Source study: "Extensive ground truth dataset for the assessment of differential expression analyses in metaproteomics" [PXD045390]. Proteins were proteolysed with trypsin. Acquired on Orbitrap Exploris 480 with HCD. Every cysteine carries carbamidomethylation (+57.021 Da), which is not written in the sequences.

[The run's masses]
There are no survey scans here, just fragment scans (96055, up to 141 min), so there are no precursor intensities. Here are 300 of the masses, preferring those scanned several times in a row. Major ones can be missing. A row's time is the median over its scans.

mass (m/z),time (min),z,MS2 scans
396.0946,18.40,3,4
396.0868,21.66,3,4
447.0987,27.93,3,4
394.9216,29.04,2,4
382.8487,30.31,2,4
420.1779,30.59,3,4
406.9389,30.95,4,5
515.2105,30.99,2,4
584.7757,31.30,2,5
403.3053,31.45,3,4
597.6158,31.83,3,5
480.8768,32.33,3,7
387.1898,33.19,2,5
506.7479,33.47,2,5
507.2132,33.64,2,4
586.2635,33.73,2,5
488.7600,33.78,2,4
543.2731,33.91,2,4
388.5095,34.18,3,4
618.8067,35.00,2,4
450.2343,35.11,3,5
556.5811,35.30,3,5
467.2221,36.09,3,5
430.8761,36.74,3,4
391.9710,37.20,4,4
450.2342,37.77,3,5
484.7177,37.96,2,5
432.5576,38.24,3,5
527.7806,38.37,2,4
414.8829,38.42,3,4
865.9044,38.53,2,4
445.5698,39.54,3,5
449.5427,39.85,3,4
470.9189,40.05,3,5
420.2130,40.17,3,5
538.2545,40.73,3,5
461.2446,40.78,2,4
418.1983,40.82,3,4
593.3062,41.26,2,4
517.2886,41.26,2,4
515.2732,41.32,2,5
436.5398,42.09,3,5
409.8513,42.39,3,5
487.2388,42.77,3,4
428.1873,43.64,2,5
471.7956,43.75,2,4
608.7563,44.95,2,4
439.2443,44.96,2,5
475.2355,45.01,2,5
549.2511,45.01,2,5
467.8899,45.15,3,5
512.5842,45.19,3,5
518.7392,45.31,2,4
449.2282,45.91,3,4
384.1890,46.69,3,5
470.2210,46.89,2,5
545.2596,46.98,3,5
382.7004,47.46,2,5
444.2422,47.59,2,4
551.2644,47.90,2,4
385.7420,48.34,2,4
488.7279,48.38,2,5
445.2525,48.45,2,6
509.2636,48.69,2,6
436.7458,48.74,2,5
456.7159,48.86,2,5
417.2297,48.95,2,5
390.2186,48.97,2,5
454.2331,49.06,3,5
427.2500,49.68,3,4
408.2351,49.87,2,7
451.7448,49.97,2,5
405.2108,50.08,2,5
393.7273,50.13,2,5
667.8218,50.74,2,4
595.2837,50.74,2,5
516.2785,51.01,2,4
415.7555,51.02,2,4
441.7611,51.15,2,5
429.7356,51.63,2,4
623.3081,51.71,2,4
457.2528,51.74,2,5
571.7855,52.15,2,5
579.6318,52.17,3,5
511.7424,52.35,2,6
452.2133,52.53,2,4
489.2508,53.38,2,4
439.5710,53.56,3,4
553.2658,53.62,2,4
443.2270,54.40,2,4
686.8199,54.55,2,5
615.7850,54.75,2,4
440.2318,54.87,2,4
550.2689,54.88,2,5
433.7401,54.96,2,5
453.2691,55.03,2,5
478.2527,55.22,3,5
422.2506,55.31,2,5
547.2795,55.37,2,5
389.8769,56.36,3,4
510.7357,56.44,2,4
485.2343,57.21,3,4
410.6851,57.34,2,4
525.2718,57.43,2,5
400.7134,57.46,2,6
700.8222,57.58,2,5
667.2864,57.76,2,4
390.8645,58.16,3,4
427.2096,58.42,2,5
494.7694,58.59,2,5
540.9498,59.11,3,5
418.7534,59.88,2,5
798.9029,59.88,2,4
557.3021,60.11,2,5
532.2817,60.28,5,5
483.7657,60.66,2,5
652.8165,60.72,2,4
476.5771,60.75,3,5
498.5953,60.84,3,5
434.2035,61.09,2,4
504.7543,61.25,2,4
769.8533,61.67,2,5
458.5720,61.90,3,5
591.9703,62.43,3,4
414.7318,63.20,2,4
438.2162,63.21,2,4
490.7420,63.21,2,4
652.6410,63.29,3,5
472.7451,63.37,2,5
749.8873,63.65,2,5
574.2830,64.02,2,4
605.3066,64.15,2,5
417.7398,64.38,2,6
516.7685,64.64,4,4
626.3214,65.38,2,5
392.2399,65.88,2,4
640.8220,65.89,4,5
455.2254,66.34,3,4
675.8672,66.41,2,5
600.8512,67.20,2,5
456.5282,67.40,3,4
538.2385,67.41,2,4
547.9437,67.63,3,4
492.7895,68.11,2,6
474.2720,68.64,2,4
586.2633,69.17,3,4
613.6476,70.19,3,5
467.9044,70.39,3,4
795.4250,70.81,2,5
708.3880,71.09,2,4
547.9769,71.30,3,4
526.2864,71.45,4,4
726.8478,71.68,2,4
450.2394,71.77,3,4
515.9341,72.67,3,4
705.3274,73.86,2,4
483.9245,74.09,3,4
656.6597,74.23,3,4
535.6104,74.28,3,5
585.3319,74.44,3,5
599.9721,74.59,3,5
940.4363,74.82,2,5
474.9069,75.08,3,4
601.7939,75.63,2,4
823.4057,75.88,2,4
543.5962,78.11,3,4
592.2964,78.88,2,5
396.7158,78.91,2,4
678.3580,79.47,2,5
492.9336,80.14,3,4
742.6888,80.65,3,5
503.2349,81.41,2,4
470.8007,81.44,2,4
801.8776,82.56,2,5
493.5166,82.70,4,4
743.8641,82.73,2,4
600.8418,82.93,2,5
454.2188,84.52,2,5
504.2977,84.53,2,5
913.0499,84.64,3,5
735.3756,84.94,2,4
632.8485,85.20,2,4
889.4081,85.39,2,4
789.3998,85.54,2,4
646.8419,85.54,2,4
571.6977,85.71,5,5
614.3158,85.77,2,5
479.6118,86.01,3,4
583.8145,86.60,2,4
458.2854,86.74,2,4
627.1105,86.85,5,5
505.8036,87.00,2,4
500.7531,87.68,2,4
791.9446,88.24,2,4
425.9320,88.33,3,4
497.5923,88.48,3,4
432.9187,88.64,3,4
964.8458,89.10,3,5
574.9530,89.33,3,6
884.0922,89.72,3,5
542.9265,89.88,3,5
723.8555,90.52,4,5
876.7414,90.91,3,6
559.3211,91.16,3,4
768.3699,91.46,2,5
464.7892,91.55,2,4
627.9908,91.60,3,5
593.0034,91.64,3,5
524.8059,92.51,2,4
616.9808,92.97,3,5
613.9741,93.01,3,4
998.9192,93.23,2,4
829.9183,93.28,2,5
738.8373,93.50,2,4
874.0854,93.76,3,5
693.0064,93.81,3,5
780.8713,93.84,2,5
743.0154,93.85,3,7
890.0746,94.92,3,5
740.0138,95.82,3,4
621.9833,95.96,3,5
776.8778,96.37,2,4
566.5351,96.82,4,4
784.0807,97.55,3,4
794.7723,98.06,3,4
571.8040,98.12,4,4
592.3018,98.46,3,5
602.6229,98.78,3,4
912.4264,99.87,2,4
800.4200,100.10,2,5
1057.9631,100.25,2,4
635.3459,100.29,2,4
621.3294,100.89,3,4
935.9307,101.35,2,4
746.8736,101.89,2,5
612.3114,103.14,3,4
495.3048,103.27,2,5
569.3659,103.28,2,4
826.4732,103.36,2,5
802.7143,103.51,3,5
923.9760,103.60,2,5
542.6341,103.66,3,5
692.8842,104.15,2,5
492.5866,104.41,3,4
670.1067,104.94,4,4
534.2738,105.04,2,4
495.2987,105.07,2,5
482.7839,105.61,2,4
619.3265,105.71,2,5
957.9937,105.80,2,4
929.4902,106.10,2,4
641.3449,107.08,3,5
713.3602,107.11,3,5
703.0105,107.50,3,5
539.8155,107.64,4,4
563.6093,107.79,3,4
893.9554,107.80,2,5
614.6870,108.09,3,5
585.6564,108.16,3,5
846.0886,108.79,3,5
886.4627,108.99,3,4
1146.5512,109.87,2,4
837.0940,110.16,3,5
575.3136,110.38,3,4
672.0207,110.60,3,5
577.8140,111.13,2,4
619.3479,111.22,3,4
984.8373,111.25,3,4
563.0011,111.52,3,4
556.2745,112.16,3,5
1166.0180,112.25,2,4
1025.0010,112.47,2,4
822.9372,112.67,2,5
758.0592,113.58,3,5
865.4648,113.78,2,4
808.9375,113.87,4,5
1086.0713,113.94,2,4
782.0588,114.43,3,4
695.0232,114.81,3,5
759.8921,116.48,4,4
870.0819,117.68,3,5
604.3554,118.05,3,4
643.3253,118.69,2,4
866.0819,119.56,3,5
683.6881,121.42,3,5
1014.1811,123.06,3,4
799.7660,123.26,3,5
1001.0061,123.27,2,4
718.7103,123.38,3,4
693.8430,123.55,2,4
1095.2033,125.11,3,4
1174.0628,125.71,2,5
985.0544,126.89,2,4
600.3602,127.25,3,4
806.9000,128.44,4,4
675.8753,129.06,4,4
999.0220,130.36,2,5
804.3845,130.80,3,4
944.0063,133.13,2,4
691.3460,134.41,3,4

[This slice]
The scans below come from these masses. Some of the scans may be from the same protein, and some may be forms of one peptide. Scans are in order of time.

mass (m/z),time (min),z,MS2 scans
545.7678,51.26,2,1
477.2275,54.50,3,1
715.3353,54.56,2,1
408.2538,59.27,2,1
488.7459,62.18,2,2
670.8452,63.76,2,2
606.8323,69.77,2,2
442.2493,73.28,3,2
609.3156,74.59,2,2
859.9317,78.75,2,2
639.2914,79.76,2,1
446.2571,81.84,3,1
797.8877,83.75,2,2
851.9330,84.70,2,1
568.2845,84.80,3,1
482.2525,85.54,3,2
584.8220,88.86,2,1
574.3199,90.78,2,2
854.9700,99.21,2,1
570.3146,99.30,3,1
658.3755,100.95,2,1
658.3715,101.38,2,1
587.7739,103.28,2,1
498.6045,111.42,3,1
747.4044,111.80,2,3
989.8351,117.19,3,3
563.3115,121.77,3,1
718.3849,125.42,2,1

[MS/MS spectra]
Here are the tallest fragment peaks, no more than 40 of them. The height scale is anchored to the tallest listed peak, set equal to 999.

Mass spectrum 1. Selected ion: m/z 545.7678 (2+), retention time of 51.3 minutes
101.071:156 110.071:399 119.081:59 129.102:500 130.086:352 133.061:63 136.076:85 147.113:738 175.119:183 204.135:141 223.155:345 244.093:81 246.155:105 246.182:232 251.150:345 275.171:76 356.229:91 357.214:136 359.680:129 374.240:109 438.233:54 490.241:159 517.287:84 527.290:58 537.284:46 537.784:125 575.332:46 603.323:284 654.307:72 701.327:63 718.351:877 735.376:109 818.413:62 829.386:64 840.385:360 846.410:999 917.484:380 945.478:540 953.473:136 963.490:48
First choice: HLWSEYAGK
Reliability: 99%
Protein: Aldolase (pRL120027, Q1M576, Rhizobium johnstonii)
Peaks accounted for: 110.071 (immonium H) | 129.102 (y1-H2O) | 130.086 (y1-NH3) | 136.076 (immonium Y) | 147.113 (y1) | 204.135 (y2) | 223.155 (a2) | 251.150 (b2) | 275.171 (y3) | 438.233 (y4) | 654.307 (y6) | 840.385 (y7) | 953.473 (y8)
Likely co-fragmented peptide: REGFLDQVK/2 at m/z 546.30, with 246.182 (y2) | 374.240 (y3) | 490.241 (b4) | 603.323 (b5) | 718.351 (b6) | 846.410 (b7) | 945.478 (b8)

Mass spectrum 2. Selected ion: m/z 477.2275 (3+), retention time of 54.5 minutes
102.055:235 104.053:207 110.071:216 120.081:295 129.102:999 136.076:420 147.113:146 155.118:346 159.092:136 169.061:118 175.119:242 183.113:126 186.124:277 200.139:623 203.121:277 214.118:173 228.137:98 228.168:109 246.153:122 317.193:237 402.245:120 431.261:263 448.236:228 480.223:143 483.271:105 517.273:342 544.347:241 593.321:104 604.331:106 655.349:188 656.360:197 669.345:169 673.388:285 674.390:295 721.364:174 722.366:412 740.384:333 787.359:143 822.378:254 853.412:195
First choice: NLWGHGDTTMAAR
Reliability: 99%
Protein: Aldolase (pRL120027, Q1M576, Rhizobium johnstonii)
Peaks accounted for: 104.053 (immonium M) | 110.071 (immonium H) | 159.092 (immonium W) | 175.119 (y1) | 200.139 (a2) | 228.137 (b2) | 246.153 (y2) | 317.193 (y3) | 448.236 (y4) | 480.223 (y9++) | 822.378 (y8)

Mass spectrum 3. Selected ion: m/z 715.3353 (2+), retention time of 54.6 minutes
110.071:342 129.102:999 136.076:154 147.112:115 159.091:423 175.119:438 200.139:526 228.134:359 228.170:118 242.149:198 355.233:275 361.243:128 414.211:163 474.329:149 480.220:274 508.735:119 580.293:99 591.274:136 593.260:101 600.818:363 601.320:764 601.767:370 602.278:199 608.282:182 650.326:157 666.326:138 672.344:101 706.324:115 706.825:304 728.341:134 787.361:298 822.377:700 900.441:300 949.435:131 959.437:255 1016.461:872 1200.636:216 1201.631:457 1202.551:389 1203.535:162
The same neutral mass as scan 2, at another charge and at about the same time. The peaks in common include that scan's b2, y1, y8 and y9++.
First choice: NLWGHGDTTMAAR
Reliability: 99%
Protein: Aldolase (pRL120027, Q1M576, Rhizobium johnstonii)
Peaks accounted for: 110.071 (immonium H) | 159.091 (immonium W) | 175.119 (y1) | 200.139 (a2) | 228.134 (b2) | 414.211 (b3) | 480.220 (y9++) | 508.735 (y10++) | 591.274 (b5-NH3) | 593.260 (y11-NH3++) | 601.767 (y11++) | 608.282 (b5) | 650.326 (y6) | 706.324 (precursor-H2O++) | 706.825 (precursor-NH3++) | 822.377 (y8) | 959.437 (y9) | 1016.461 (y10) | 1202.551 (y11)

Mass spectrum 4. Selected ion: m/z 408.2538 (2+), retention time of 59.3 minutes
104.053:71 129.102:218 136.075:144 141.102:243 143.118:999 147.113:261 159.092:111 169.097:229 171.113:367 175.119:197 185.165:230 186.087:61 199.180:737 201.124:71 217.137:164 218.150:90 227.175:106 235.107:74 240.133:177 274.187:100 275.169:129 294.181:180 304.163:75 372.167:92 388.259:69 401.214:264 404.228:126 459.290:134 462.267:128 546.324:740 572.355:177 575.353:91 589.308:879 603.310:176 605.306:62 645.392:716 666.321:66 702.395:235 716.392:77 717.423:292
First choice: GLVSALGAK
Reliability: 99%
Protein: ATP-binding component of ABC transporter (RL4519, Q1MAN5, Rhizobium johnstonii)
Peaks accounted for: 129.102 (y1-H2O) | 143.118 (a2) | 147.113 (y1) | 171.113 (b2) | 201.124 (y2-NH3) | 218.150 (y2) | 275.169 (y3) | 388.259 (y4) | 459.290 (y5) | 546.324 (y6) | 645.392 (y7)

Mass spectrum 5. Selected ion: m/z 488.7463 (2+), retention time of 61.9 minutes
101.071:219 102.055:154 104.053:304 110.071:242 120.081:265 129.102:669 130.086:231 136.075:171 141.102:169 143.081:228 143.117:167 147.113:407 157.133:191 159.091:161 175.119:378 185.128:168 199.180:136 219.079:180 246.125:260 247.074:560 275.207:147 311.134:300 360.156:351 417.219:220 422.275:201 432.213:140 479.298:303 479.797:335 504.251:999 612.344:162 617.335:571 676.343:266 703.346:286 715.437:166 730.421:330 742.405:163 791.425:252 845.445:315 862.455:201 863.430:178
First choice: MDLLSGGQR
Reliability: 95%
Protein: ATP-binding component of ABC transporter (RL4519, Q1MAN5, Rhizobium johnstonii)
Peaks accounted for: 101.071 (immonium Q) | 104.053 (immonium M) | 175.119 (y1) | 219.079 (a2) | 247.074 (b2) | 360.156 (b3) | 417.219 (y4) | 504.251 (y5) | 617.335 (y6) | 730.421 (y7) | 845.445 (y8)

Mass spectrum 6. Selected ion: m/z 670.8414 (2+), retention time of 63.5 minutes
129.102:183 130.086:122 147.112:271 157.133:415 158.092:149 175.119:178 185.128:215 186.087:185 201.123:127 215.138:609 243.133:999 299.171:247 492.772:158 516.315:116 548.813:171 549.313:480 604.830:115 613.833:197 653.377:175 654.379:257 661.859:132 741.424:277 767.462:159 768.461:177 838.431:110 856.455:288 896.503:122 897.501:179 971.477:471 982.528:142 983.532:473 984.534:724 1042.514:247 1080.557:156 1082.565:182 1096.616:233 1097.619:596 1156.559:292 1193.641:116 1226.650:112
First choice: AINADDAPEAVVR
Reliability: 95%
Protein: Transmembrane CBS domain family protein (RL4351, Q1MB47, Rhizobium johnstonii)
Peaks accounted for: 157.133 (a2) | 158.092 (y1-NH3) | 175.119 (y1) | 185.128 (b2) | 299.171 (b3) | 741.424 (y7) | 856.455 (y8) | 971.477 (y9) | 1042.514 (y10) | 1156.559 (y11)

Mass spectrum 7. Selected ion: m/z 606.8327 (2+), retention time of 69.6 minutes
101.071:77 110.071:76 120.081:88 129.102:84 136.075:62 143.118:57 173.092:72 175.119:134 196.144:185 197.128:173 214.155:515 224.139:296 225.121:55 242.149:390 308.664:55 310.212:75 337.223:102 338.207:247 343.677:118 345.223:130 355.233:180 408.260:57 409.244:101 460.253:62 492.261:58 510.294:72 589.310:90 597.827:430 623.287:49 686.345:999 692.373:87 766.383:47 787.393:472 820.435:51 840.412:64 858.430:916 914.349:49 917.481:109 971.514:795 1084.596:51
First choice: QLIATPEDAVR
Reliability: 99%
Protein: Aldolase (pRL120027, Q1M576, Rhizobium johnstonii)
Peaks accounted for: 101.071 (a1) | 173.092 (int AT) | 175.119 (y1) | 214.155 (a2) | 224.139 (b2-H2O) | 225.121 (b2-NH3) | 242.149 (b2) | 337.223 (b3-H2O) | 338.207 (b3-NH3) | 343.677 (y6++) | 345.223 (y3) | 355.233 (b3) | 408.260 (b4-H2O) | 409.244 (b4-NH3) | 460.253 (y4) | 510.294 (b5-NH3) | 597.827 (precursor-H2O++) | 686.345 (y6) | 787.393 (y7) | 840.412 (y8-H2O) | 858.430 (y8) | 971.514 (y9) | 1084.596 (y10)

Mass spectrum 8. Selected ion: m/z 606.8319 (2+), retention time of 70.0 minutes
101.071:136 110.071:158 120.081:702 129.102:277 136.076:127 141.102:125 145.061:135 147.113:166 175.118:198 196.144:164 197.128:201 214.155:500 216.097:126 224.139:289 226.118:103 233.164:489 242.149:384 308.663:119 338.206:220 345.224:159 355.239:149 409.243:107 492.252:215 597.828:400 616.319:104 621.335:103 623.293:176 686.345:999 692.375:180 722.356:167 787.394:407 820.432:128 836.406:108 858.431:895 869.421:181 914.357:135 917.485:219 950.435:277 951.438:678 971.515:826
The same precursor as scan 7 and at about the same time. Recurring here: that scan's b2, y1, y3, y6, y7, y8 and y9.
First choice: QLIATPEDAVR
Reliability: 99%
Protein: Aldolase (pRL120027, Q1M576, Rhizobium johnstonii)
Peaks accounted for: 101.071 (a1) | 175.118 (y1) | 214.155 (a2) | 224.139 (b2-H2O) | 242.149 (b2) | 338.206 (b3-NH3) | 345.224 (y3) | 409.243 (b4-NH3) | 597.828 (precursor-H2O++) | 686.345 (y6) | 787.394 (y7) | 858.431 (y8) | 971.515 (y9)
Likely co-fragmented peptide: HLVHEVTSPQAFEGLR/3 at m/z 607.32, with 616.319 (b5) | 621.335 (y5) | 692.375 (y6) | 820.432 (y7) | 917.485 (y8)

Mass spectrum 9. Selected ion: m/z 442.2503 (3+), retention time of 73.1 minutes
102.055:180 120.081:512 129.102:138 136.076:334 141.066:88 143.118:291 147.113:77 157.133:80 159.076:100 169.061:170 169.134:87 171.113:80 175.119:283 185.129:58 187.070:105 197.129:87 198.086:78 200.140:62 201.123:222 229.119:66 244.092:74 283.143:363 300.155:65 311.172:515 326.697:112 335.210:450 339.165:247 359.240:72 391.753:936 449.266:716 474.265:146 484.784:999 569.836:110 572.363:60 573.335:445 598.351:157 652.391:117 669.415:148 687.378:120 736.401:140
First choice: EGGLADLPGALRR
Reliability: 99%
Protein: Aldolase (pRL120027, Q1M576, Rhizobium johnstonii)
Peaks accounted for: 102.055 (a1) | 143.118 (int GL-CO) | 157.133 (int LA-CO) | 159.076 (a2) | 169.061 (b2-H2O) | 171.113 (int GL) | 175.119 (y1) | 185.129 (int LA) | 187.070 (b2) | 201.123 (int DL-CO) | 229.119 (int DL) | 244.092 (b3) | 300.155 (int LAD) | 326.697 (y6-NH3++) | 335.210 (y6++) | 339.165 (b4-H2O) | 391.753 (y7++) | 449.266 (y8++) | 484.784 (y9++) | 569.836 (y11++) | 572.363 (y5) | 598.351 (y12++) | 652.391 (y6-NH3) | 669.415 (y6)

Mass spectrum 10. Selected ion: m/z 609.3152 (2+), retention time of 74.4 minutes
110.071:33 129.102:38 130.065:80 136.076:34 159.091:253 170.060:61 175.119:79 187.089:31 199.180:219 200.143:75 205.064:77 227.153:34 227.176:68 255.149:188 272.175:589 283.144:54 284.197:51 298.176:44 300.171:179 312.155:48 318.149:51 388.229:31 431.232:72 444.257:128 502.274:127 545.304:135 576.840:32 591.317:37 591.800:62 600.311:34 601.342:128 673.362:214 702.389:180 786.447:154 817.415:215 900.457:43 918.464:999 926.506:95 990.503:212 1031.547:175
First choice: WLTDTVNAAAR
Reliability: 99%
Protein: Aldolase (pRL120027, Q1M576, Rhizobium johnstonii)
Peaks accounted for: 159.091 (immonium W) | 175.119 (y1) | 272.175 (a2) | 300.171 (b2) | 388.229 (y4) | 502.274 (y5) | 600.311 (precursor-H2O++) | 601.342 (y6) | 702.389 (y7) | 817.415 (y8) | 900.457 (y9-H2O) | 918.464 (y9) | 1031.547 (y10)
Likely co-fragmented peptide: LLGM[Oxidation]IQTPATR/2 at m/z 608.84, with 227.176 (b2) | 284.197 (b3) | 431.232 (b4) | 444.257 (y4) | 545.304 (y5) | 673.362 (y6) | 786.447 (y7) | 990.503 (y9)

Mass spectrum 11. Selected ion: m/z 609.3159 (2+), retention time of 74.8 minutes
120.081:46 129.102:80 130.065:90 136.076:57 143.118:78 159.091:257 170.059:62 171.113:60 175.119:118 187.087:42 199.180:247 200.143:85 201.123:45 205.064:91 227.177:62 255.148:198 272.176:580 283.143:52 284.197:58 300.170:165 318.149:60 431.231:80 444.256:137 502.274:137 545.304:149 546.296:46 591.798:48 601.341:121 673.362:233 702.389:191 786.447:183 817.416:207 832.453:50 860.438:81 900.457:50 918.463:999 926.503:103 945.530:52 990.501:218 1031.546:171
Same precursor as scan 10 and at about the same time. Recurring here: scan 10's b2, y1, y5, y6, y7, y8, y9 and y10.
First choice: WLTDTVNAAAR
Reliability: 99%
Protein: Aldolase (pRL120027, Q1M576, Rhizobium johnstonii)
Peaks accounted for: 159.091 (immonium W) | 175.119 (y1) | 201.123 (int TV) | 272.176 (a2) | 300.170 (b2) | 502.274 (y5) | 601.341 (y6) | 702.389 (y7) | 817.416 (y8) | 900.457 (y9-H2O) | 918.463 (y9) | 1031.546 (y10)
Likely co-fragmented peptide: LLGM[Oxidation]IQTPATR/2 at m/z 608.84, with 227.177 (b2) | 284.197 (b3) | 431.231 (b4) | 444.256 (y4) | 545.304 (y5) | 673.362 (y6) | 786.447 (y7) | 990.501 (y9)

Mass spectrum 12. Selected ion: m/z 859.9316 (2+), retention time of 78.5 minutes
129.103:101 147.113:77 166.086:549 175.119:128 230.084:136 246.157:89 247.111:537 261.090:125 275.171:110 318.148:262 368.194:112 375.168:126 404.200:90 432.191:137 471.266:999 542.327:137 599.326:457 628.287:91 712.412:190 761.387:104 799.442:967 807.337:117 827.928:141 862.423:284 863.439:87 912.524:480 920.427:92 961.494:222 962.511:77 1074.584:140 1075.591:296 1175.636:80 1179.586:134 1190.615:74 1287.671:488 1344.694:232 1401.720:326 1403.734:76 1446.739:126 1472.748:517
First choice: VM[Oxidation]AGGPDYISIQPGAAR
Reliability: 99%
Protein: Aldolase (pRL120027, Q1M576, Rhizobium johnstonii)
Peaks accounted for: 175.119 (y1) | 246.157 (y2) | 247.111 (b2) | 318.148 (b3) | 368.194 (b5-CH4SO) | 375.168 (b4) | 432.191 (b5) | 471.266 (y5) | 599.326 (y6) | 712.412 (y7) | 799.442 (y8) | 807.337 (b8) | 827.928 (precursor-CH4SO++) | 912.524 (y9) | 920.427 (b9) | 1075.591 (y10) | 1190.615 (y11) | 1287.671 (y12) | 1344.694 (y13) | 1401.720 (y14) | 1472.748 (y15)
Likely co-fragmented peptide: EMLGNTLVTAQTGEAGK/2 at m/z 860.43, with 147.113 (y1) | 261.090 (b2) | 275.171 (y3) | 862.423 (y9) | 961.494 (y10) | 1074.584 (y11)

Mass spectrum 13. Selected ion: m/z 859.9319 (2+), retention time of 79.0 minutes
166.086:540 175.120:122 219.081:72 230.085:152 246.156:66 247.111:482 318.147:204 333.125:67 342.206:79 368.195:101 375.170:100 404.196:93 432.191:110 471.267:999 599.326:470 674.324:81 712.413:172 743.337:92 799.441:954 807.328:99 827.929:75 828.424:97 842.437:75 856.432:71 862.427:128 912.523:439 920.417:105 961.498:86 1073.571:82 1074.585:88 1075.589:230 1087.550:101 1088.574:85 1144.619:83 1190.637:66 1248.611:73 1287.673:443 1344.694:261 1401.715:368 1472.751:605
Same precursor as scan 12 and at about the same time. Recurring here: that scan's y7, y8, y9, y10, y12, y13, y14 and y15.
First choice: VM[Oxidation]AGGPDYISIQPGAAR
Reliability: 99%
Protein: Aldolase (pRL120027, Q1M576, Rhizobium johnstonii)
Peaks accounted for: 175.120 (y1) | 219.081 (int M[Oxidation]A) | 246.156 (y2) | 247.111 (b2) | 318.147 (b3) | 333.125 (int M[Oxidation]AGG) | 368.195 (b5-CH4SO) | 375.170 (b4) | 404.196 (a5) | 432.191 (b5) | 471.267 (y5) | 599.326 (y6) | 712.413 (y7) | 743.337 (b8-CH4SO) | 799.441 (y8) | 807.328 (b8) | 827.929 (precursor-CH4SO++) | 828.424 (precursor-CH4SO++ M+1) | 912.523 (y9) | 920.417 (b9) | 1075.589 (y10) | 1287.673 (y12) | 1344.694 (y13) | 1401.715 (y14) | 1472.751 (y15)

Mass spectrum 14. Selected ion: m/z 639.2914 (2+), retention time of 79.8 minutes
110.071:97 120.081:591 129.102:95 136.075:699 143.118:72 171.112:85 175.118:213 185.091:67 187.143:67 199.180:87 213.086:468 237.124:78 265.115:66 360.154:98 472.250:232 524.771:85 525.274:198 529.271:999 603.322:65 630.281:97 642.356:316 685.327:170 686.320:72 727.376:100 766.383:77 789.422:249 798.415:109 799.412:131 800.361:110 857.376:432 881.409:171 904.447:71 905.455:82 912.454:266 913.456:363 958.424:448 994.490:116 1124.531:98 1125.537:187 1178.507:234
First choice: VGYTGDFESFR
Reliability: 99%
Protein: Aldolase (pRL120027, Q1M576, Rhizobium johnstonii)
Peaks accounted for: 120.081 (immonium F) | 129.102 (a2) | 136.075 (immonium Y) | 175.118 (y1) | 630.281 (precursor-H2O++) | 685.327 (y5) | 800.361 (y6) | 857.376 (y7) | 958.424 (y8) | 1178.507 (y10)
Likely co-fragmented peptide: LLAHYEANPDFIGPAER/3 at m/z 638.32, with 472.250 (y4) | 529.271 (y5) | 642.356 (y6) | 727.376 (b6) | 789.422 (y7) | 798.415 (b7) | 904.447 (y8) | 912.454 (b8) | 1124.531 (b10)

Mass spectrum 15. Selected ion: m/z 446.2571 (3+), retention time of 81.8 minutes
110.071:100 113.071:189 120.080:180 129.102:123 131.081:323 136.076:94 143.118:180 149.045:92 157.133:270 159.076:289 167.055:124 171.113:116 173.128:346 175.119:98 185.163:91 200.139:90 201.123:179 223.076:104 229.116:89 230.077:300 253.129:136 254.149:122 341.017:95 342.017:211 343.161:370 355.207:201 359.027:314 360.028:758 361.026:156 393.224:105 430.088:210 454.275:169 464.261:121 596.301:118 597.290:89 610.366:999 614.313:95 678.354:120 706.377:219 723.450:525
First choice: GTIDNIIGVVHAK
Reliability: 90%
Protein: Transmembrane CBS domain family protein (RL4351, Q1MB47, Rhizobium johnstonii)
Peaks accounted for: 110.071 (immonium H) | 129.102 (y1-H2O) | 131.081 (a2) | 159.076 (b2) | 200.139 (y2-H2O) | 201.123 (y2-NH3) | 254.149 (b3-H2O) | 343.161 (int IDN) | 355.207 (y3) | 393.224 (int GVVH) | 454.275 (y4) | 596.301 (b6-H2O) | 597.290 (b6-NH3) | 610.366 (y6) | 614.313 (b6) | 723.450 (y7)

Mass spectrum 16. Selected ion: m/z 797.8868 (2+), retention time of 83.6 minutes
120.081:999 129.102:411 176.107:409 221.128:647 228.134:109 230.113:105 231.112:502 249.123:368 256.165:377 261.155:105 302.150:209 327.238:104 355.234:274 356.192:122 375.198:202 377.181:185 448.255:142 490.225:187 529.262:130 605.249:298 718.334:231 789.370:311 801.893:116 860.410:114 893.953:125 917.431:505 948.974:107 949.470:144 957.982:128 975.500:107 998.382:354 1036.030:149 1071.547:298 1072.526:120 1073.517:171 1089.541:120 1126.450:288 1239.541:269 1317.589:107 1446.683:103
First choice: AALVIQGGCFTADDR at M+1
Reliability: 75%
Protein: Aldolase (pRL120027, Q1M576, Rhizobium johnstonii), if the peptide is right
Peaks accounted for: 120.081 (immonium F) | 256.165 (b3) | 327.238 (a4) | 355.234 (b4) | 356.192 (int IQGG) | 1126.450 (y10) | 1239.541 (y11)

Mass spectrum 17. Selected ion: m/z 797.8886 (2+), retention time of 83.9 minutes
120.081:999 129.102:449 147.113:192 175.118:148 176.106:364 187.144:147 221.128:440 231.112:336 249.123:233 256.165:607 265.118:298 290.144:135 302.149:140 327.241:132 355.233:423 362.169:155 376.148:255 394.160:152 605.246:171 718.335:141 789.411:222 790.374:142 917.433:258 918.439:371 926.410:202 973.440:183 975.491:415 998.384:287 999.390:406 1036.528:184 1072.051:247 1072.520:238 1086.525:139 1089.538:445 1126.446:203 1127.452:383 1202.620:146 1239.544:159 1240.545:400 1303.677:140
First choice: AALVIQGGCFTADDR at M+1
Reliability: 85%
Protein: Aldolase (pRL120027, Q1M576, Rhizobium johnstonii)
Peaks accounted for: 120.081 (immonium F) | 175.118 (y1) | 256.165 (b3) | 290.144 (y2) | 355.233 (b4) | 998.384 (y9) | 999.390 (y9 M+1) | 1126.446 (y10) | 1127.452 (y10 M+1) | 1239.544 (y11) | 1240.545 (y11 M+1)

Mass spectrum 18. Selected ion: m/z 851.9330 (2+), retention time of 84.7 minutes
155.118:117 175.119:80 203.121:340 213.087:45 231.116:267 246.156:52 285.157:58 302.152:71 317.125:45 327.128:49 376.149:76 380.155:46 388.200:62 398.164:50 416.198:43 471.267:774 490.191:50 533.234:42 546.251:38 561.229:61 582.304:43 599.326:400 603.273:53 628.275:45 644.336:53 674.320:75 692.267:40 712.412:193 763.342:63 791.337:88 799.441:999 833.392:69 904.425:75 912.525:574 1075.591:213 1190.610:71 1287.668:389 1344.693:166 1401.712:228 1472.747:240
Relative to scan 12, the neutral mass is about 16.00 Da lighter. Recurring here: that scan's y8, y9, y10, y11, y12, y13, y14 and y15. Moved by the same mass: that scan's b2 to 231.116, b3 to 302.152, b5 to 416.198, b8 to 791.337, b9 to 904.425.
First choice: VMAGGPDYISIQPGAAR
Reliability: 99%
Protein: Aldolase (pRL120027, Q1M576, Rhizobium johnstonii)
Peaks accounted for: 175.119 (y1) | 203.121 (a2) | 213.087 (int PD) | 231.116 (b2) | 246.156 (y2) | 302.152 (b3) | 317.125 (int MAGG) | 327.128 (int GGPD) | 376.149 (int PDY) | 388.200 (a5) | 416.198 (b5) | 471.267 (y5) | 582.304 (y6-NH3) | 599.326 (y6) | 628.275 (b7) | 644.336 (y12++) | 712.412 (y7) | 763.342 (a8) | 791.337 (b8) | 799.441 (y8) | 904.425 (b9) | 912.525 (y9) | 1075.591 (y10) | 1190.610 (y11) | 1287.668 (y12) | 1344.693 (y13) | 1401.712 (y14) | 1472.747 (y15)

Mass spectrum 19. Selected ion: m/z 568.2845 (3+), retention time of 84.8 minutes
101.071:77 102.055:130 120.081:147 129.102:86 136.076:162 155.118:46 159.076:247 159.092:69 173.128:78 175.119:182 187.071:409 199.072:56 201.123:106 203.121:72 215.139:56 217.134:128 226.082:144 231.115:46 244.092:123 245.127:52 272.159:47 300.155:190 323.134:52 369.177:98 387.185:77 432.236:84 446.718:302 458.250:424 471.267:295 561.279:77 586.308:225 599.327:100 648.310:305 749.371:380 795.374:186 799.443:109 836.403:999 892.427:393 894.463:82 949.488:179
Same neutral mass as scan 18, in a different charge state and at about the same time. The peaks in common include that scan's b2, y1, y5, y6 and y8.
First choice: VMAGGPDYISIQPGAAR
Reliability: 90%
Protein: Aldolase (pRL120027, Q1M576, Rhizobium johnstonii)
Peaks accounted for: 101.071 (immonium Q) | 136.076 (immonium Y) | 175.119 (y1) | 203.121 (a2) | 231.115 (b2) | 471.267 (y5) | 599.327 (y6) | 799.443 (y8)
Likely co-fragmented peptide: DALSYQPWR/2 at m/z 568.28, with 187.071 (b2) | 300.155 (b3) | 387.185 (b4) | 458.250 (y3) | 586.308 (y4) | 749.371 (y5) | 836.403 (y6) | 949.488 (y7)

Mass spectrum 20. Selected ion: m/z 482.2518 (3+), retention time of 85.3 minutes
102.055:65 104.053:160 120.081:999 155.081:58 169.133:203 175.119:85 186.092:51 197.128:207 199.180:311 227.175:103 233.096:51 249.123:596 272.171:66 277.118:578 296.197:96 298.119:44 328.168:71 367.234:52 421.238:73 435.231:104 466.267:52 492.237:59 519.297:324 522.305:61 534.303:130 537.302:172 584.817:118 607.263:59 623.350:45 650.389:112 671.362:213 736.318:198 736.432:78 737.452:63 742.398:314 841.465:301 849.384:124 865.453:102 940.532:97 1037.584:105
First choice: FEMPVVAHVYPR
Reliability: 99%
Protein: Aldolase (pRL120027, Q1M576, Rhizobium johnstonii)
Peaks accounted for: 102.055 (immonium E) | 104.053 (immonium M) | 120.081 (immonium F) | 169.133 (int PV-CO) | 175.119 (y1) | 197.128 (int PV) | 249.123 (a2) | 272.171 (y2) | 277.118 (b2) | 296.197 (int PVV) | 328.168 (int MPV) | 367.234 (int PVVA) | 421.238 (y7++) | 435.231 (y3) | 519.297 (y9++) | 534.303 (y4) | 584.817 (y10++) | 671.362 (y5) | 742.398 (y6) | 841.465 (y7) | 940.532 (y8) | 1037.584 (y9)

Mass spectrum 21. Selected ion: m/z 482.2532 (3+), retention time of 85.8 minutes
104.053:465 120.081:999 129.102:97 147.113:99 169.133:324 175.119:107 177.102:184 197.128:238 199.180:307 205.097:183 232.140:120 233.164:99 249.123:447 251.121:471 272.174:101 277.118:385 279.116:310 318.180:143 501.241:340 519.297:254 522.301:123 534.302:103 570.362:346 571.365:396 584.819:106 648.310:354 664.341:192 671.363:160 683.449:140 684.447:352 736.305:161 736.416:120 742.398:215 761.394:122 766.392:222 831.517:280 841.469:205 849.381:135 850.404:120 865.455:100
Same precursor as scan 20 and at about the same time. The peaks in common include scan 20's y1, y2, y4, y5, y6, y7, y9++ and y10++.
First choice: FEMPVVAHVYPR
Reliability: 99%
Protein: Aldolase (pRL120027, Q1M576, Rhizobium johnstonii)
Peaks accounted for: 104.053 (immonium M) | 120.081 (immonium F) | 175.119 (y1) | 249.123 (a2) | 272.174 (y2) | 277.118 (b2) | 519.297 (y9++) | 534.302 (y4) | 584.819 (y10++) | 671.363 (y5) | 742.398 (y6) | 841.469 (y7)

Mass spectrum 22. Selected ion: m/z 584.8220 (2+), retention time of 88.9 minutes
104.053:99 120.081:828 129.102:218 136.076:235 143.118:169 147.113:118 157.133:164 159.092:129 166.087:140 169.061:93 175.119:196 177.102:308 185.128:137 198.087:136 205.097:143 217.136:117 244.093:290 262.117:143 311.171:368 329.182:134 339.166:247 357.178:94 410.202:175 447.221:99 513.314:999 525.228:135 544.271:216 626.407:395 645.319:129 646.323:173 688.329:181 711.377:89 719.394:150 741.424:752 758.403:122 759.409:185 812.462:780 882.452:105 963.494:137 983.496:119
Against scan 9, the neutral mass is about 156.10 Da lighter. The peaks in common include that scan's b3 and y1. Shifted by that mass: scan 9's y6 to 513.314 (y5 here).
First choice: EGGLADLPGALR
Reliability: 99%
Protein: Aldolase (pRL120027, Q1M576, Rhizobium johnstonii)
Peaks accounted for: 157.133 (int LA-CO) | 169.061 (b2-H2O) | 175.119 (y1) | 185.128 (int LA) | 244.093 (b3) | 329.182 (a4) | 339.166 (b4-H2O) | 357.178 (b4) | 410.202 (b5-H2O) | 513.314 (y5) | 525.228 (b6-H2O) | 741.424 (y7) | 812.462 (y8)

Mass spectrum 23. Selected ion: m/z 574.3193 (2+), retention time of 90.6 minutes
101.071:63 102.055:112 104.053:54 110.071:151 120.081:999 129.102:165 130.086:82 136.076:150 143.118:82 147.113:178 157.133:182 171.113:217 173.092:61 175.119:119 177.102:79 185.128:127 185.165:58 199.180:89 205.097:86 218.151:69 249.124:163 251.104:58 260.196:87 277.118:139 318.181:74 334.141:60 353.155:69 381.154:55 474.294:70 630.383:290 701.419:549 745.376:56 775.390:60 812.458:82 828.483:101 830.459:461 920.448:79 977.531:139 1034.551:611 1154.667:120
First choice: IGFEAGVDVIK
Reliability: 99%
Protein: Aldolase (pRL120027, Q1M576, Rhizobium johnstonii)
Peaks accounted for: 102.055 (immonium E) | 120.081 (immonium F) | 129.102 (y1-H2O) | 130.086 (y1-NH3) | 143.118 (a2) | 147.113 (y1) | 171.113 (b2) | 177.102 (int GF-CO) | 205.097 (int GF) | 249.124 (int FE-CO) | 260.196 (y2) | 277.118 (int FE) | 318.181 (b3) | 334.141 (int GFE) | 474.294 (y4) | 630.383 (y6) | 701.419 (y7) | 812.458 (y8-H2O) | 830.459 (y8) | 977.531 (y9) | 1034.551 (y10)

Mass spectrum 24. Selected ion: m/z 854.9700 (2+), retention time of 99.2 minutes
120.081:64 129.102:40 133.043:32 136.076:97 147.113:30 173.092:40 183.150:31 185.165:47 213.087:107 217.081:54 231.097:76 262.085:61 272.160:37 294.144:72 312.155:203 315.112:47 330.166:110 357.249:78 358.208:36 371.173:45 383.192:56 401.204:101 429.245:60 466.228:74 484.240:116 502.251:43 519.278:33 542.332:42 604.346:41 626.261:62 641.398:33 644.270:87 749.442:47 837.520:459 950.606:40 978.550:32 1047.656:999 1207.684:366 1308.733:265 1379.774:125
First choice: ETVATCPIPVVIAGGPK
Reliability: 99%
Protein: Aldolase (pRL120027, Q1M576, Rhizobium johnstonii)
Peaks accounted for: 129.102 (y1-H2O) | 133.043 (immonium C(cam)) | 147.113 (y1) | 173.092 (int AT) | 213.087 (b2-H2O) | 231.097 (b2) | 262.085 (int TC) | 272.160 (int TVA) | 312.155 (b3-H2O) | 330.166 (b3) | 358.208 (y4) | 371.173 (int CPI) | 383.192 (b4-H2O) | 401.204 (b4) | 429.245 (y5) | 484.240 (b5-H2O) | 502.251 (b5) | 542.332 (y6) | 604.346 (y12++) | 641.398 (y7) | 644.270 (b6-H2O) | 837.520 (y9) | 950.606 (y10) | 1047.656 (y11) | 1207.684 (y12) | 1308.733 (y13) | 1379.774 (y14)

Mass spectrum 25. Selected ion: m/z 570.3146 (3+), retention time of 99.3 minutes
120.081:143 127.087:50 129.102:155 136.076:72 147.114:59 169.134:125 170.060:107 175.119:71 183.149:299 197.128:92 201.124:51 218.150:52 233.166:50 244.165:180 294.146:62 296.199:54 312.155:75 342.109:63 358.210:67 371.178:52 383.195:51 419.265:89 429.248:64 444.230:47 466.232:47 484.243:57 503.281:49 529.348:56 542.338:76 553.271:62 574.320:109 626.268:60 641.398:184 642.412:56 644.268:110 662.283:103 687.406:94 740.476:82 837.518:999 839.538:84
Same neutral mass as scan 24, in a different charge state and at about the same time. Shared peaks include that scan's y1, y4, y5, y6, y7 and y9.
First choice: ETVATCPIPVVIAGGPK
Reliability: 99%
Protein: Aldolase (pRL120027, Q1M576, Rhizobium johnstonii)
Peaks accounted for: 129.102 (y1-H2O) | 147.114 (y1) | 169.134 (int PV-CO) | 197.128 (int PV) | 201.124 (int TV) | 244.165 (y2) | 296.199 (int PVV) | 312.155 (b3-H2O) | 358.210 (y4) | 371.178 (int CPI) | 383.195 (b4-H2O) | 419.265 (y9++) | 429.248 (y5) | 484.243 (b5-H2O) | 542.338 (y6) | 641.398 (y7) | 644.268 (b6-H2O) | 662.283 (b6) | 740.476 (y8) | 837.518 (y9)

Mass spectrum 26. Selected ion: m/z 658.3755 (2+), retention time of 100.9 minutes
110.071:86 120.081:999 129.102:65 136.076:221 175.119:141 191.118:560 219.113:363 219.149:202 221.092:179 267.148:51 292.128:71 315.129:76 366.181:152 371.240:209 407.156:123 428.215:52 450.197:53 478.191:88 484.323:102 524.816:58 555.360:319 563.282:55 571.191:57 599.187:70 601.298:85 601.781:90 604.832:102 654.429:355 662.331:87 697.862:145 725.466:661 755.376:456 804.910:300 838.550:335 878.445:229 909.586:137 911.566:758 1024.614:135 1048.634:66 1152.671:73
First choice: YGADALAVAIPVR
Reliability: 99%
Protein: Aldolase (pRL120027, Q1M576, Rhizobium johnstonii)
Peaks accounted for: 136.076 (immonium Y) | 175.119 (y1) | 221.092 (b2) | 292.128 (b3) | 315.129 (int GADA) | 371.240 (y3) | 407.156 (b4) | 450.197 (a5) | 478.191 (b5) | 484.323 (y4) | 555.360 (y5) | 654.429 (y6) | 725.466 (y7) | 838.550 (y8) | 909.586 (y9) | 1024.614 (y10) | 1152.671 (y12)

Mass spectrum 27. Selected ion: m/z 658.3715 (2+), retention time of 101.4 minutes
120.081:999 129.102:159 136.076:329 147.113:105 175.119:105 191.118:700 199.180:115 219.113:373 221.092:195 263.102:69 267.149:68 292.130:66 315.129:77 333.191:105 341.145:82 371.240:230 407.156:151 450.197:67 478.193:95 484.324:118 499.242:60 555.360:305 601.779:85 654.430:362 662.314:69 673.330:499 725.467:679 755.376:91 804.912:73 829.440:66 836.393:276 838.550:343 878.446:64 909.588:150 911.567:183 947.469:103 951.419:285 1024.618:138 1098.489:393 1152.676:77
Same precursor as scan 26 and at about the same time. The peaks in common include that scan's y4, y5, y6, y7, y8, y9, y10 and y12.
First choice: YGADALAVAIPVR
Reliability: 99%
Protein: Aldolase (pRL120027, Q1M576, Rhizobium johnstonii)
Peaks accounted for: 136.076 (immonium Y) | 175.119 (y1) | 221.092 (b2) | 292.130 (b3) | 315.129 (int GADA) | 371.240 (y3) | 407.156 (b4) | 450.197 (a5) | 478.193 (b5) | 484.324 (y4) | 555.360 (y5) | 654.430 (y6) | 662.314 (b7) | 725.467 (y7) | 838.550 (y8) | 909.588 (y9) | 1024.618 (y10) | 1152.676 (y12)
Likely co-fragmented peptide: AFFDYPQDWK/2 at m/z 658.80, with 147.113 (y1) | 219.113 (b2) | 333.191 (y2) | 673.330 (y5) | 836.393 (y6) | 951.419 (y7) | 1098.489 (y8)

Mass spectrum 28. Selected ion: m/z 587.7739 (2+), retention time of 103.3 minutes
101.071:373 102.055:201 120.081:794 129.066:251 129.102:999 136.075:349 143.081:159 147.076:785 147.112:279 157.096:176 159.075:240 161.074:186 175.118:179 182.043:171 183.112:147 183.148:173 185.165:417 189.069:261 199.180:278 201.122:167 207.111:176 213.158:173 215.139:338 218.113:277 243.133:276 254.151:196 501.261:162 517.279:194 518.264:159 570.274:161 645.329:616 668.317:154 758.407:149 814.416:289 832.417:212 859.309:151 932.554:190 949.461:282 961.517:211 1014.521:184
First choice: GMTPEDALAAAGA
Reliability: 90%
Protein: Aldolase (pRL120027, Q1M576, Rhizobium johnstonii)
Peaks accounted for: 102.055 (immonium E) | 129.066 (y2-H2O) | 147.076 (y2) | 161.074 (a2) | 189.069 (b2) | 218.113 (y3)

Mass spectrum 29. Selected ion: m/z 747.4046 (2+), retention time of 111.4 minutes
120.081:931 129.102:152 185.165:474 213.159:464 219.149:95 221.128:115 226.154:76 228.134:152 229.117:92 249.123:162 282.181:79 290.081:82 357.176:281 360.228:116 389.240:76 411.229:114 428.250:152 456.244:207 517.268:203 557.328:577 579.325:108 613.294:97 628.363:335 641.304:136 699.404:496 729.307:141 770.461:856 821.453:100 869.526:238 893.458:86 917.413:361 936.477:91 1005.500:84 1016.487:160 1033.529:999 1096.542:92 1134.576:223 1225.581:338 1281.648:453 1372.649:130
First choice: IVFTPDEIAYAVR
Reliability: 99%
Protein: Aldolase (pRL120027, Q1M576, Rhizobium johnstonii)
Peaks accounted for: 120.081 (immonium F) | 185.165 (a2) | 213.159 (b2) | 221.128 (int FT-CO) | 249.123 (int FT) | 360.228 (b3) | 411.229 (y7++) | 517.268 (y9++) | 579.325 (y5) | 821.453 (y7) | 936.477 (y8) | 1033.529 (y9) | 1134.576 (y10) | 1281.648 (y11)
Likely co-fragmented peptide: AGVEVPKNWDEFVAAAPALEK/3 at m/z 747.72, with 228.134 (b3) | 357.176 (b4) | 389.240 (y3) | 456.244 (b5) | 557.328 (y5) | 628.363 (y6) | 699.404 (y7) | 1096.542 (b10) | 1225.581 (b11) | 1372.649 (b12)

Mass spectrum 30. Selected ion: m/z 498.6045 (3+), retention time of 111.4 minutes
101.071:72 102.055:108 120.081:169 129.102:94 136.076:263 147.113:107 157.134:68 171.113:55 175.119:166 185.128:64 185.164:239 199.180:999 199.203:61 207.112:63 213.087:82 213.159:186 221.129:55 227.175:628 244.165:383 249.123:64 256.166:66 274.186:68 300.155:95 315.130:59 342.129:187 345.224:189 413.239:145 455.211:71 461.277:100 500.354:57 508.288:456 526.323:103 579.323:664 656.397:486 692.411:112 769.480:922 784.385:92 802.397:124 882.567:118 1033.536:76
Same neutral mass as scan 29, at another charge and at about the same time. Recurring here: that scan's b2, y5 and y9.
First choice: IVFTPDEIAYAVR
Reliability: 99%
Protein: Aldolase (pRL120027, Q1M576, Rhizobium johnstonii)
Peaks accounted for: 102.055 (immonium E) | 120.081 (immonium F) | 136.076 (immonium Y) | 175.119 (y1) | 185.164 (a2) | 213.159 (b2) | 274.186 (y2) | 342.129 (int PDE) | 345.224 (y3) | 455.211 (int PDEI) | 461.277 (b4) | 508.288 (y4) | 579.323 (y5) | 692.411 (y6) | 784.385 (b7-H2O) | 802.397 (b7) | 1033.536 (y9)
Likely co-fragmented peptide: LLIGELLPK/2 at m/z 498.33, with 147.113 (y1) | 227.175 (b2) | 244.165 (y2) | 526.323 (b5) | 656.397 (y6) | 769.480 (y7) | 882.567 (y8)

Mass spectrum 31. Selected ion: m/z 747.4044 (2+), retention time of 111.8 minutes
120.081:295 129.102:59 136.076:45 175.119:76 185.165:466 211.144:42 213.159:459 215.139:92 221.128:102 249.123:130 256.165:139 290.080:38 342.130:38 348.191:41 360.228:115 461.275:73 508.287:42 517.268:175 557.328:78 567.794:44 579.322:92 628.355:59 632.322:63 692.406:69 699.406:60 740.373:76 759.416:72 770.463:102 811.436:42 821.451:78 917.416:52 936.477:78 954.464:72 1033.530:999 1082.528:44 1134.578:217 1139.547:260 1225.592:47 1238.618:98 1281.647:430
Same precursor as scan 29 and at about the same time. Recurring here: that scan's b3, y5, y7, y8, y9, y9++, y10 and y11.
First choice: IVFTPDEIAYAVR
Reliability: 99%
Protein: Aldolase (pRL120027, Q1M576, Rhizobium johnstonii)
Peaks accounted for: 120.081 (immonium F) | 136.076 (immonium Y) | 175.119 (y1) | 185.165 (a2) | 213.159 (b2) | 221.128 (int FT-CO) | 249.123 (int FT) | 342.130 (int PDE) | 348.191 (int VFT) | 360.228 (b3) | 461.275 (b4) | 508.287 (y4) | 517.268 (y9++) | 567.794 (y10++) | 579.322 (y5) | 632.322 (y11-H2O++) | 692.406 (y6) | 821.451 (y7) | 936.477 (y8) | 1033.530 (y9) | 1134.578 (y10) | 1281.647 (y11)

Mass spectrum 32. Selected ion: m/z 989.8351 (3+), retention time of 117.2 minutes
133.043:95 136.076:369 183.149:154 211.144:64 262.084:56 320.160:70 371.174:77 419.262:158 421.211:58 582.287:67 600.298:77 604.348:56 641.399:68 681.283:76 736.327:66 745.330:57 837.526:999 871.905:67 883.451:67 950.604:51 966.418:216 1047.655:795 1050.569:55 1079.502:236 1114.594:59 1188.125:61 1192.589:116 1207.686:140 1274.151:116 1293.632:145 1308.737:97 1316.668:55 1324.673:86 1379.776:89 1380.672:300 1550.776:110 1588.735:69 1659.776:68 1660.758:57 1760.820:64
Against scan 24, the neutral mass is about 1258.56 Da heavier. Shared peaks include that scan's y7, y9, y10, y11, y12, y12++, y13 and y14. Shifted by that mass: that scan's b3 to 1588.735 (b14 here), b4 to 1659.776 (b15 here), b5 to 1760.820 (b16 here).
First choice: VGYTGDFESFRETVATCPIPVVIAGGPK
Reliability: 90%
Protein: Aldolase (pRL120027, Q1M576, Rhizobium johnstonii)
Peaks accounted for: 133.043 (immonium C(cam)) | 136.076 (immonium Y) | 183.149 (int PI-CO) | 211.144 (int PI) | 262.084 (int TC) | 320.160 (b3) | 371.174 (int CPI) | 419.262 (y9++) | 421.211 (b4) | 604.348 (y12++) | 641.399 (y7) | 736.327 (b13-H2O++) | 745.330 (b13++) | 837.526 (y9) | 871.905 (b16-H2O++) | 883.451 (y25+++) | 950.604 (y10) | 1047.655 (y11) | 1114.594 (y21++) | 1188.125 (y22++) | 1207.686 (y12) | 1274.151 (y24++) | 1308.737 (y13) | 1324.673 (y25++) | 1379.776 (y14) | 1588.735 (b14) | 1659.776 (b15) | 1760.820 (b16)
Likely co-fragmented peptide: ATADAGLSTLIEGVEM[Oxidation]TER/2 at m/z 990.48, with 600.298 (b7) | 681.283 (y5) | 966.418 (y8) | 1079.502 (y9) | 1192.589 (y10) | 1293.632 (y11) | 1380.672 (y12) | 1550.776 (y14)

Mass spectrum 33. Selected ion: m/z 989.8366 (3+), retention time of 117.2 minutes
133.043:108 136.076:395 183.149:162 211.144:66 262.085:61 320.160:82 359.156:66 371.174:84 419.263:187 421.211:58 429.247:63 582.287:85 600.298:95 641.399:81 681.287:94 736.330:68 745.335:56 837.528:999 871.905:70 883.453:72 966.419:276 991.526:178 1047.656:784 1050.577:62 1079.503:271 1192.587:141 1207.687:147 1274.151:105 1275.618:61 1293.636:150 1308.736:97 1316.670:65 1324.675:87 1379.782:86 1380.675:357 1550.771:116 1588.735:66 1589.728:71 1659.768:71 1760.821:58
The same precursor as scan 32 and at about the same time. The peaks in common include that scan's y9++, y11, y12, y13, y14, y24++, y25++ and y25+++.
First choice: VGYTGDFESFRETVATCPIPVVIAGGPK
Reliability: 90%
Protein: Aldolase (pRL120027, Q1M576, Rhizobium johnstonii)
Peaks accounted for: 133.043 (immonium C(cam)) | 136.076 (immonium Y) | 183.149 (int PI-CO) | 211.144 (int PI) | 262.085 (int TC) | 320.160 (b3) | 371.174 (int CPI) | 419.263 (y9++) | 421.211 (b4) | 429.247 (y5) | 641.399 (y7) | 736.330 (b13-H2O++) | 745.335 (b13++) | 837.528 (y9) | 871.905 (b16-H2O++) | 883.453 (y25+++) | 1047.656 (y11) | 1207.687 (y12) | 1274.151 (y24++) | 1308.736 (y13) | 1324.675 (y25++) | 1379.782 (y14) | 1588.735 (b14) | 1589.728 (b14 M+1) | 1659.768 (b15) | 1760.821 (b16)
Likely co-fragmented peptide: ATADAGLSTLIEGVEM[Oxidation]TER/2 at m/z 990.48, with 359.156 (b4) | 600.298 (b7) | 681.287 (y5) | 966.419 (y8) | 1079.503 (y9) | 1192.587 (y10) | 1293.636 (y11) | 1380.675 (y12) | 1550.771 (y14)

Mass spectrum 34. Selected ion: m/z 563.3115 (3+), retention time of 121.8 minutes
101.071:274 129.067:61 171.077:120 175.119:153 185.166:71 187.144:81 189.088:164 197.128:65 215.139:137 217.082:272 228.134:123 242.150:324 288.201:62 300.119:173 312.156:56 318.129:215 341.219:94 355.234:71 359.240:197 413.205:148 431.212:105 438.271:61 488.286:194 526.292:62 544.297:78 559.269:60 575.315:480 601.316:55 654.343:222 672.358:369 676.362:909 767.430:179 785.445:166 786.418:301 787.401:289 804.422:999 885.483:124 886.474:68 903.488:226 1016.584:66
First choice: TDTLLGALVQTSEALR
Reliability: 99%
Protein: Aldolase (pRL120027, Q1M576, Rhizobium johnstonii)
Peaks accounted for: 101.071 (immonium Q) | 129.067 (int GA) | 175.119 (y1) | 187.144 (int TL-CO) | 189.088 (a2) | 197.128 (int TL-H2O) | 215.139 (int TL) | 217.082 (b2) | 228.134 (int VQ) | 242.150 (int LGA) | 288.201 (y2) | 300.119 (b3-H2O) | 318.129 (b3) | 341.219 (int LVQ) | 355.234 (int LLGA) | 359.240 (y3) | 413.205 (b4-H2O) | 431.212 (b4) | 488.286 (y4) | 526.292 (b5-H2O) | 544.297 (b5) | 575.315 (y5) | 601.316 (b6) | 654.343 (b7-H2O) | 672.358 (b7) | 676.362 (y6) | 767.430 (b8-H2O) | 785.445 (b8) | 786.418 (y7-H2O) | 787.401 (y7-NH3) | 804.422 (y7) | 885.483 (y8-H2O) | 886.474 (y8-NH3) | 903.488 (y8) | 1016.584 (y9)

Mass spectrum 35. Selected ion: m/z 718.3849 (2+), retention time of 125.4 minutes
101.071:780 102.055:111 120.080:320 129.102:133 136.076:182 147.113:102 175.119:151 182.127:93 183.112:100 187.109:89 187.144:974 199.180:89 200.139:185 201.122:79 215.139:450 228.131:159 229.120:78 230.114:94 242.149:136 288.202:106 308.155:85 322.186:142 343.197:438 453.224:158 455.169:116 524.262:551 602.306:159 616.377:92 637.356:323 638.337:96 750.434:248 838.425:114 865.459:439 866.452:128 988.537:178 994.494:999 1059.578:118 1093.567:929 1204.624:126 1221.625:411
First choice: TLQVEDLIAMFR
Reliability: 99%
Protein: ATP-binding component of ABC transporter (RL4519, Q1MAN5, Rhizobium johnstonii)
Peaks accounted for: 101.071 (immonium Q) | 102.055 (immonium E) | 120.080 (immonium F) | 175.119 (y1) | 187.144 (a2) | 200.139 (int QV-CO) | 201.122 (int VE-CO) | 215.139 (b2) | 228.131 (int QV) | 229.120 (int VE) | 242.149 (int LQ) | 322.186 (y2) | 343.197 (b3) | 453.224 (y3) | 524.262 (y4) | 602.306 (y10-H2O++) | 637.356 (y5) | 750.434 (y6) | 865.459 (y7) | 994.494 (y8) | 1093.567 (y9) | 1221.625 (y10)

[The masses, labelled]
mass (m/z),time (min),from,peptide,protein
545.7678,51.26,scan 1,HLWSEYAGK,Aldolase (Q1M576)
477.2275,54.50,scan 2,NLWGHGDTTMAAR,Aldolase (Q1M576)
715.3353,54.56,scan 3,NLWGHGDTTMAAR,Aldolase (Q1M576)
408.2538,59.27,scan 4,GLVSALGAK,ATP-binding component of ABC transporter (Q1MAN5)
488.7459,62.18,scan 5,MDLLSGGQR,ATP-binding component of ABC transporter (Q1MAN5)
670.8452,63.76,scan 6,AINADDAPEAVVR,Transmembrane CBS domain family protein (Q1MB47)
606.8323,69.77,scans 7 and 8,QLIATPEDAVR,Aldolase (Q1M576)
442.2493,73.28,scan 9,EGGLADLPGALRR,Aldolase (Q1M576)
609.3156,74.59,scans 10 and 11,WLTDTVNAAAR,Aldolase (Q1M576)
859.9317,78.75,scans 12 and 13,VM[Oxidation]AGGPDYISIQPGAAR,Aldolase (Q1M576)
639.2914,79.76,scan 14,VGYTGDFESFR,Aldolase (Q1M576)
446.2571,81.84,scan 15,GTIDNIIGVVHAK,Transmembrane CBS domain family protein (Q1MB47)
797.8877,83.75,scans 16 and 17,AALVIQGGCFTADDR at M+1,Aldolase (Q1M576)
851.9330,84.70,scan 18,VMAGGPDYISIQPGAAR,Aldolase (Q1M576)
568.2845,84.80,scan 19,VMAGGPDYISIQPGAAR,Aldolase (Q1M576)
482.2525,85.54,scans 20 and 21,FEMPVVAHVYPR,Aldolase (Q1M576)
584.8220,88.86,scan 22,EGGLADLPGALR,Aldolase (Q1M576)
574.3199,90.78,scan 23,IGFEAGVDVIK,Aldolase (Q1M576)
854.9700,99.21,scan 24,ETVATCPIPVVIAGGPK,Aldolase (Q1M576)
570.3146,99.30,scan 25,ETVATCPIPVVIAGGPK,Aldolase (Q1M576)
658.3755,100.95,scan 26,YGADALAVAIPVR,Aldolase (Q1M576)
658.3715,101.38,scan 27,YGADALAVAIPVR,Aldolase (Q1M576)
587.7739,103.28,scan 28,GMTPEDALAAAGA,Aldolase (Q1M576)
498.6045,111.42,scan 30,IVFTPDEIAYAVR,Aldolase (Q1M576)
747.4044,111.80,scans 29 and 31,IVFTPDEIAYAVR,Aldolase (Q1M576)
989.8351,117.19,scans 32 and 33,VGYTGDFESFRETVATCPIPVVIAGGPK,Aldolase (Q1M576)
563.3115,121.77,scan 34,TDTLLGALVQTSEALR,Aldolase (Q1M576)
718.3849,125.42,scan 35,TLQVEDLIAMFR,ATP-binding component of ABC transporter (Q1MAN5)

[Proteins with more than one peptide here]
- Scans 1, 2, 3, 7, 8, 9, 10, 11, 12, 13, 14, 17, 18, 19, 20, 21, 22, 23, 24, 25, 26, 27, 28, 29, 30, 31, 32, 33 and 34: 17 peptides of Aldolase (pRL120027, Q1M576, Rhizobium johnstonii). These scans cover residues 36-89, 92-115, 125-147, 155-222, 233-245 and 254-266 of its 266 residues. Scan 16 may belong here too.
- Scans 4, 5 and 35: 3 peptides of ATP-binding component of ABC transporter (RL4519, Q1MAN5, Rhizobium johnstonii). These scans cover residues 114-122, 146-154 and 238-249 of its 264 residues.
- Scans 6 and 15: 2 peptides of Transmembrane CBS domain family protein (RL4351, Q1MB47, Rhizobium johnstonii). These scans cover residues 225-237 and 252-264 of its 436 residues.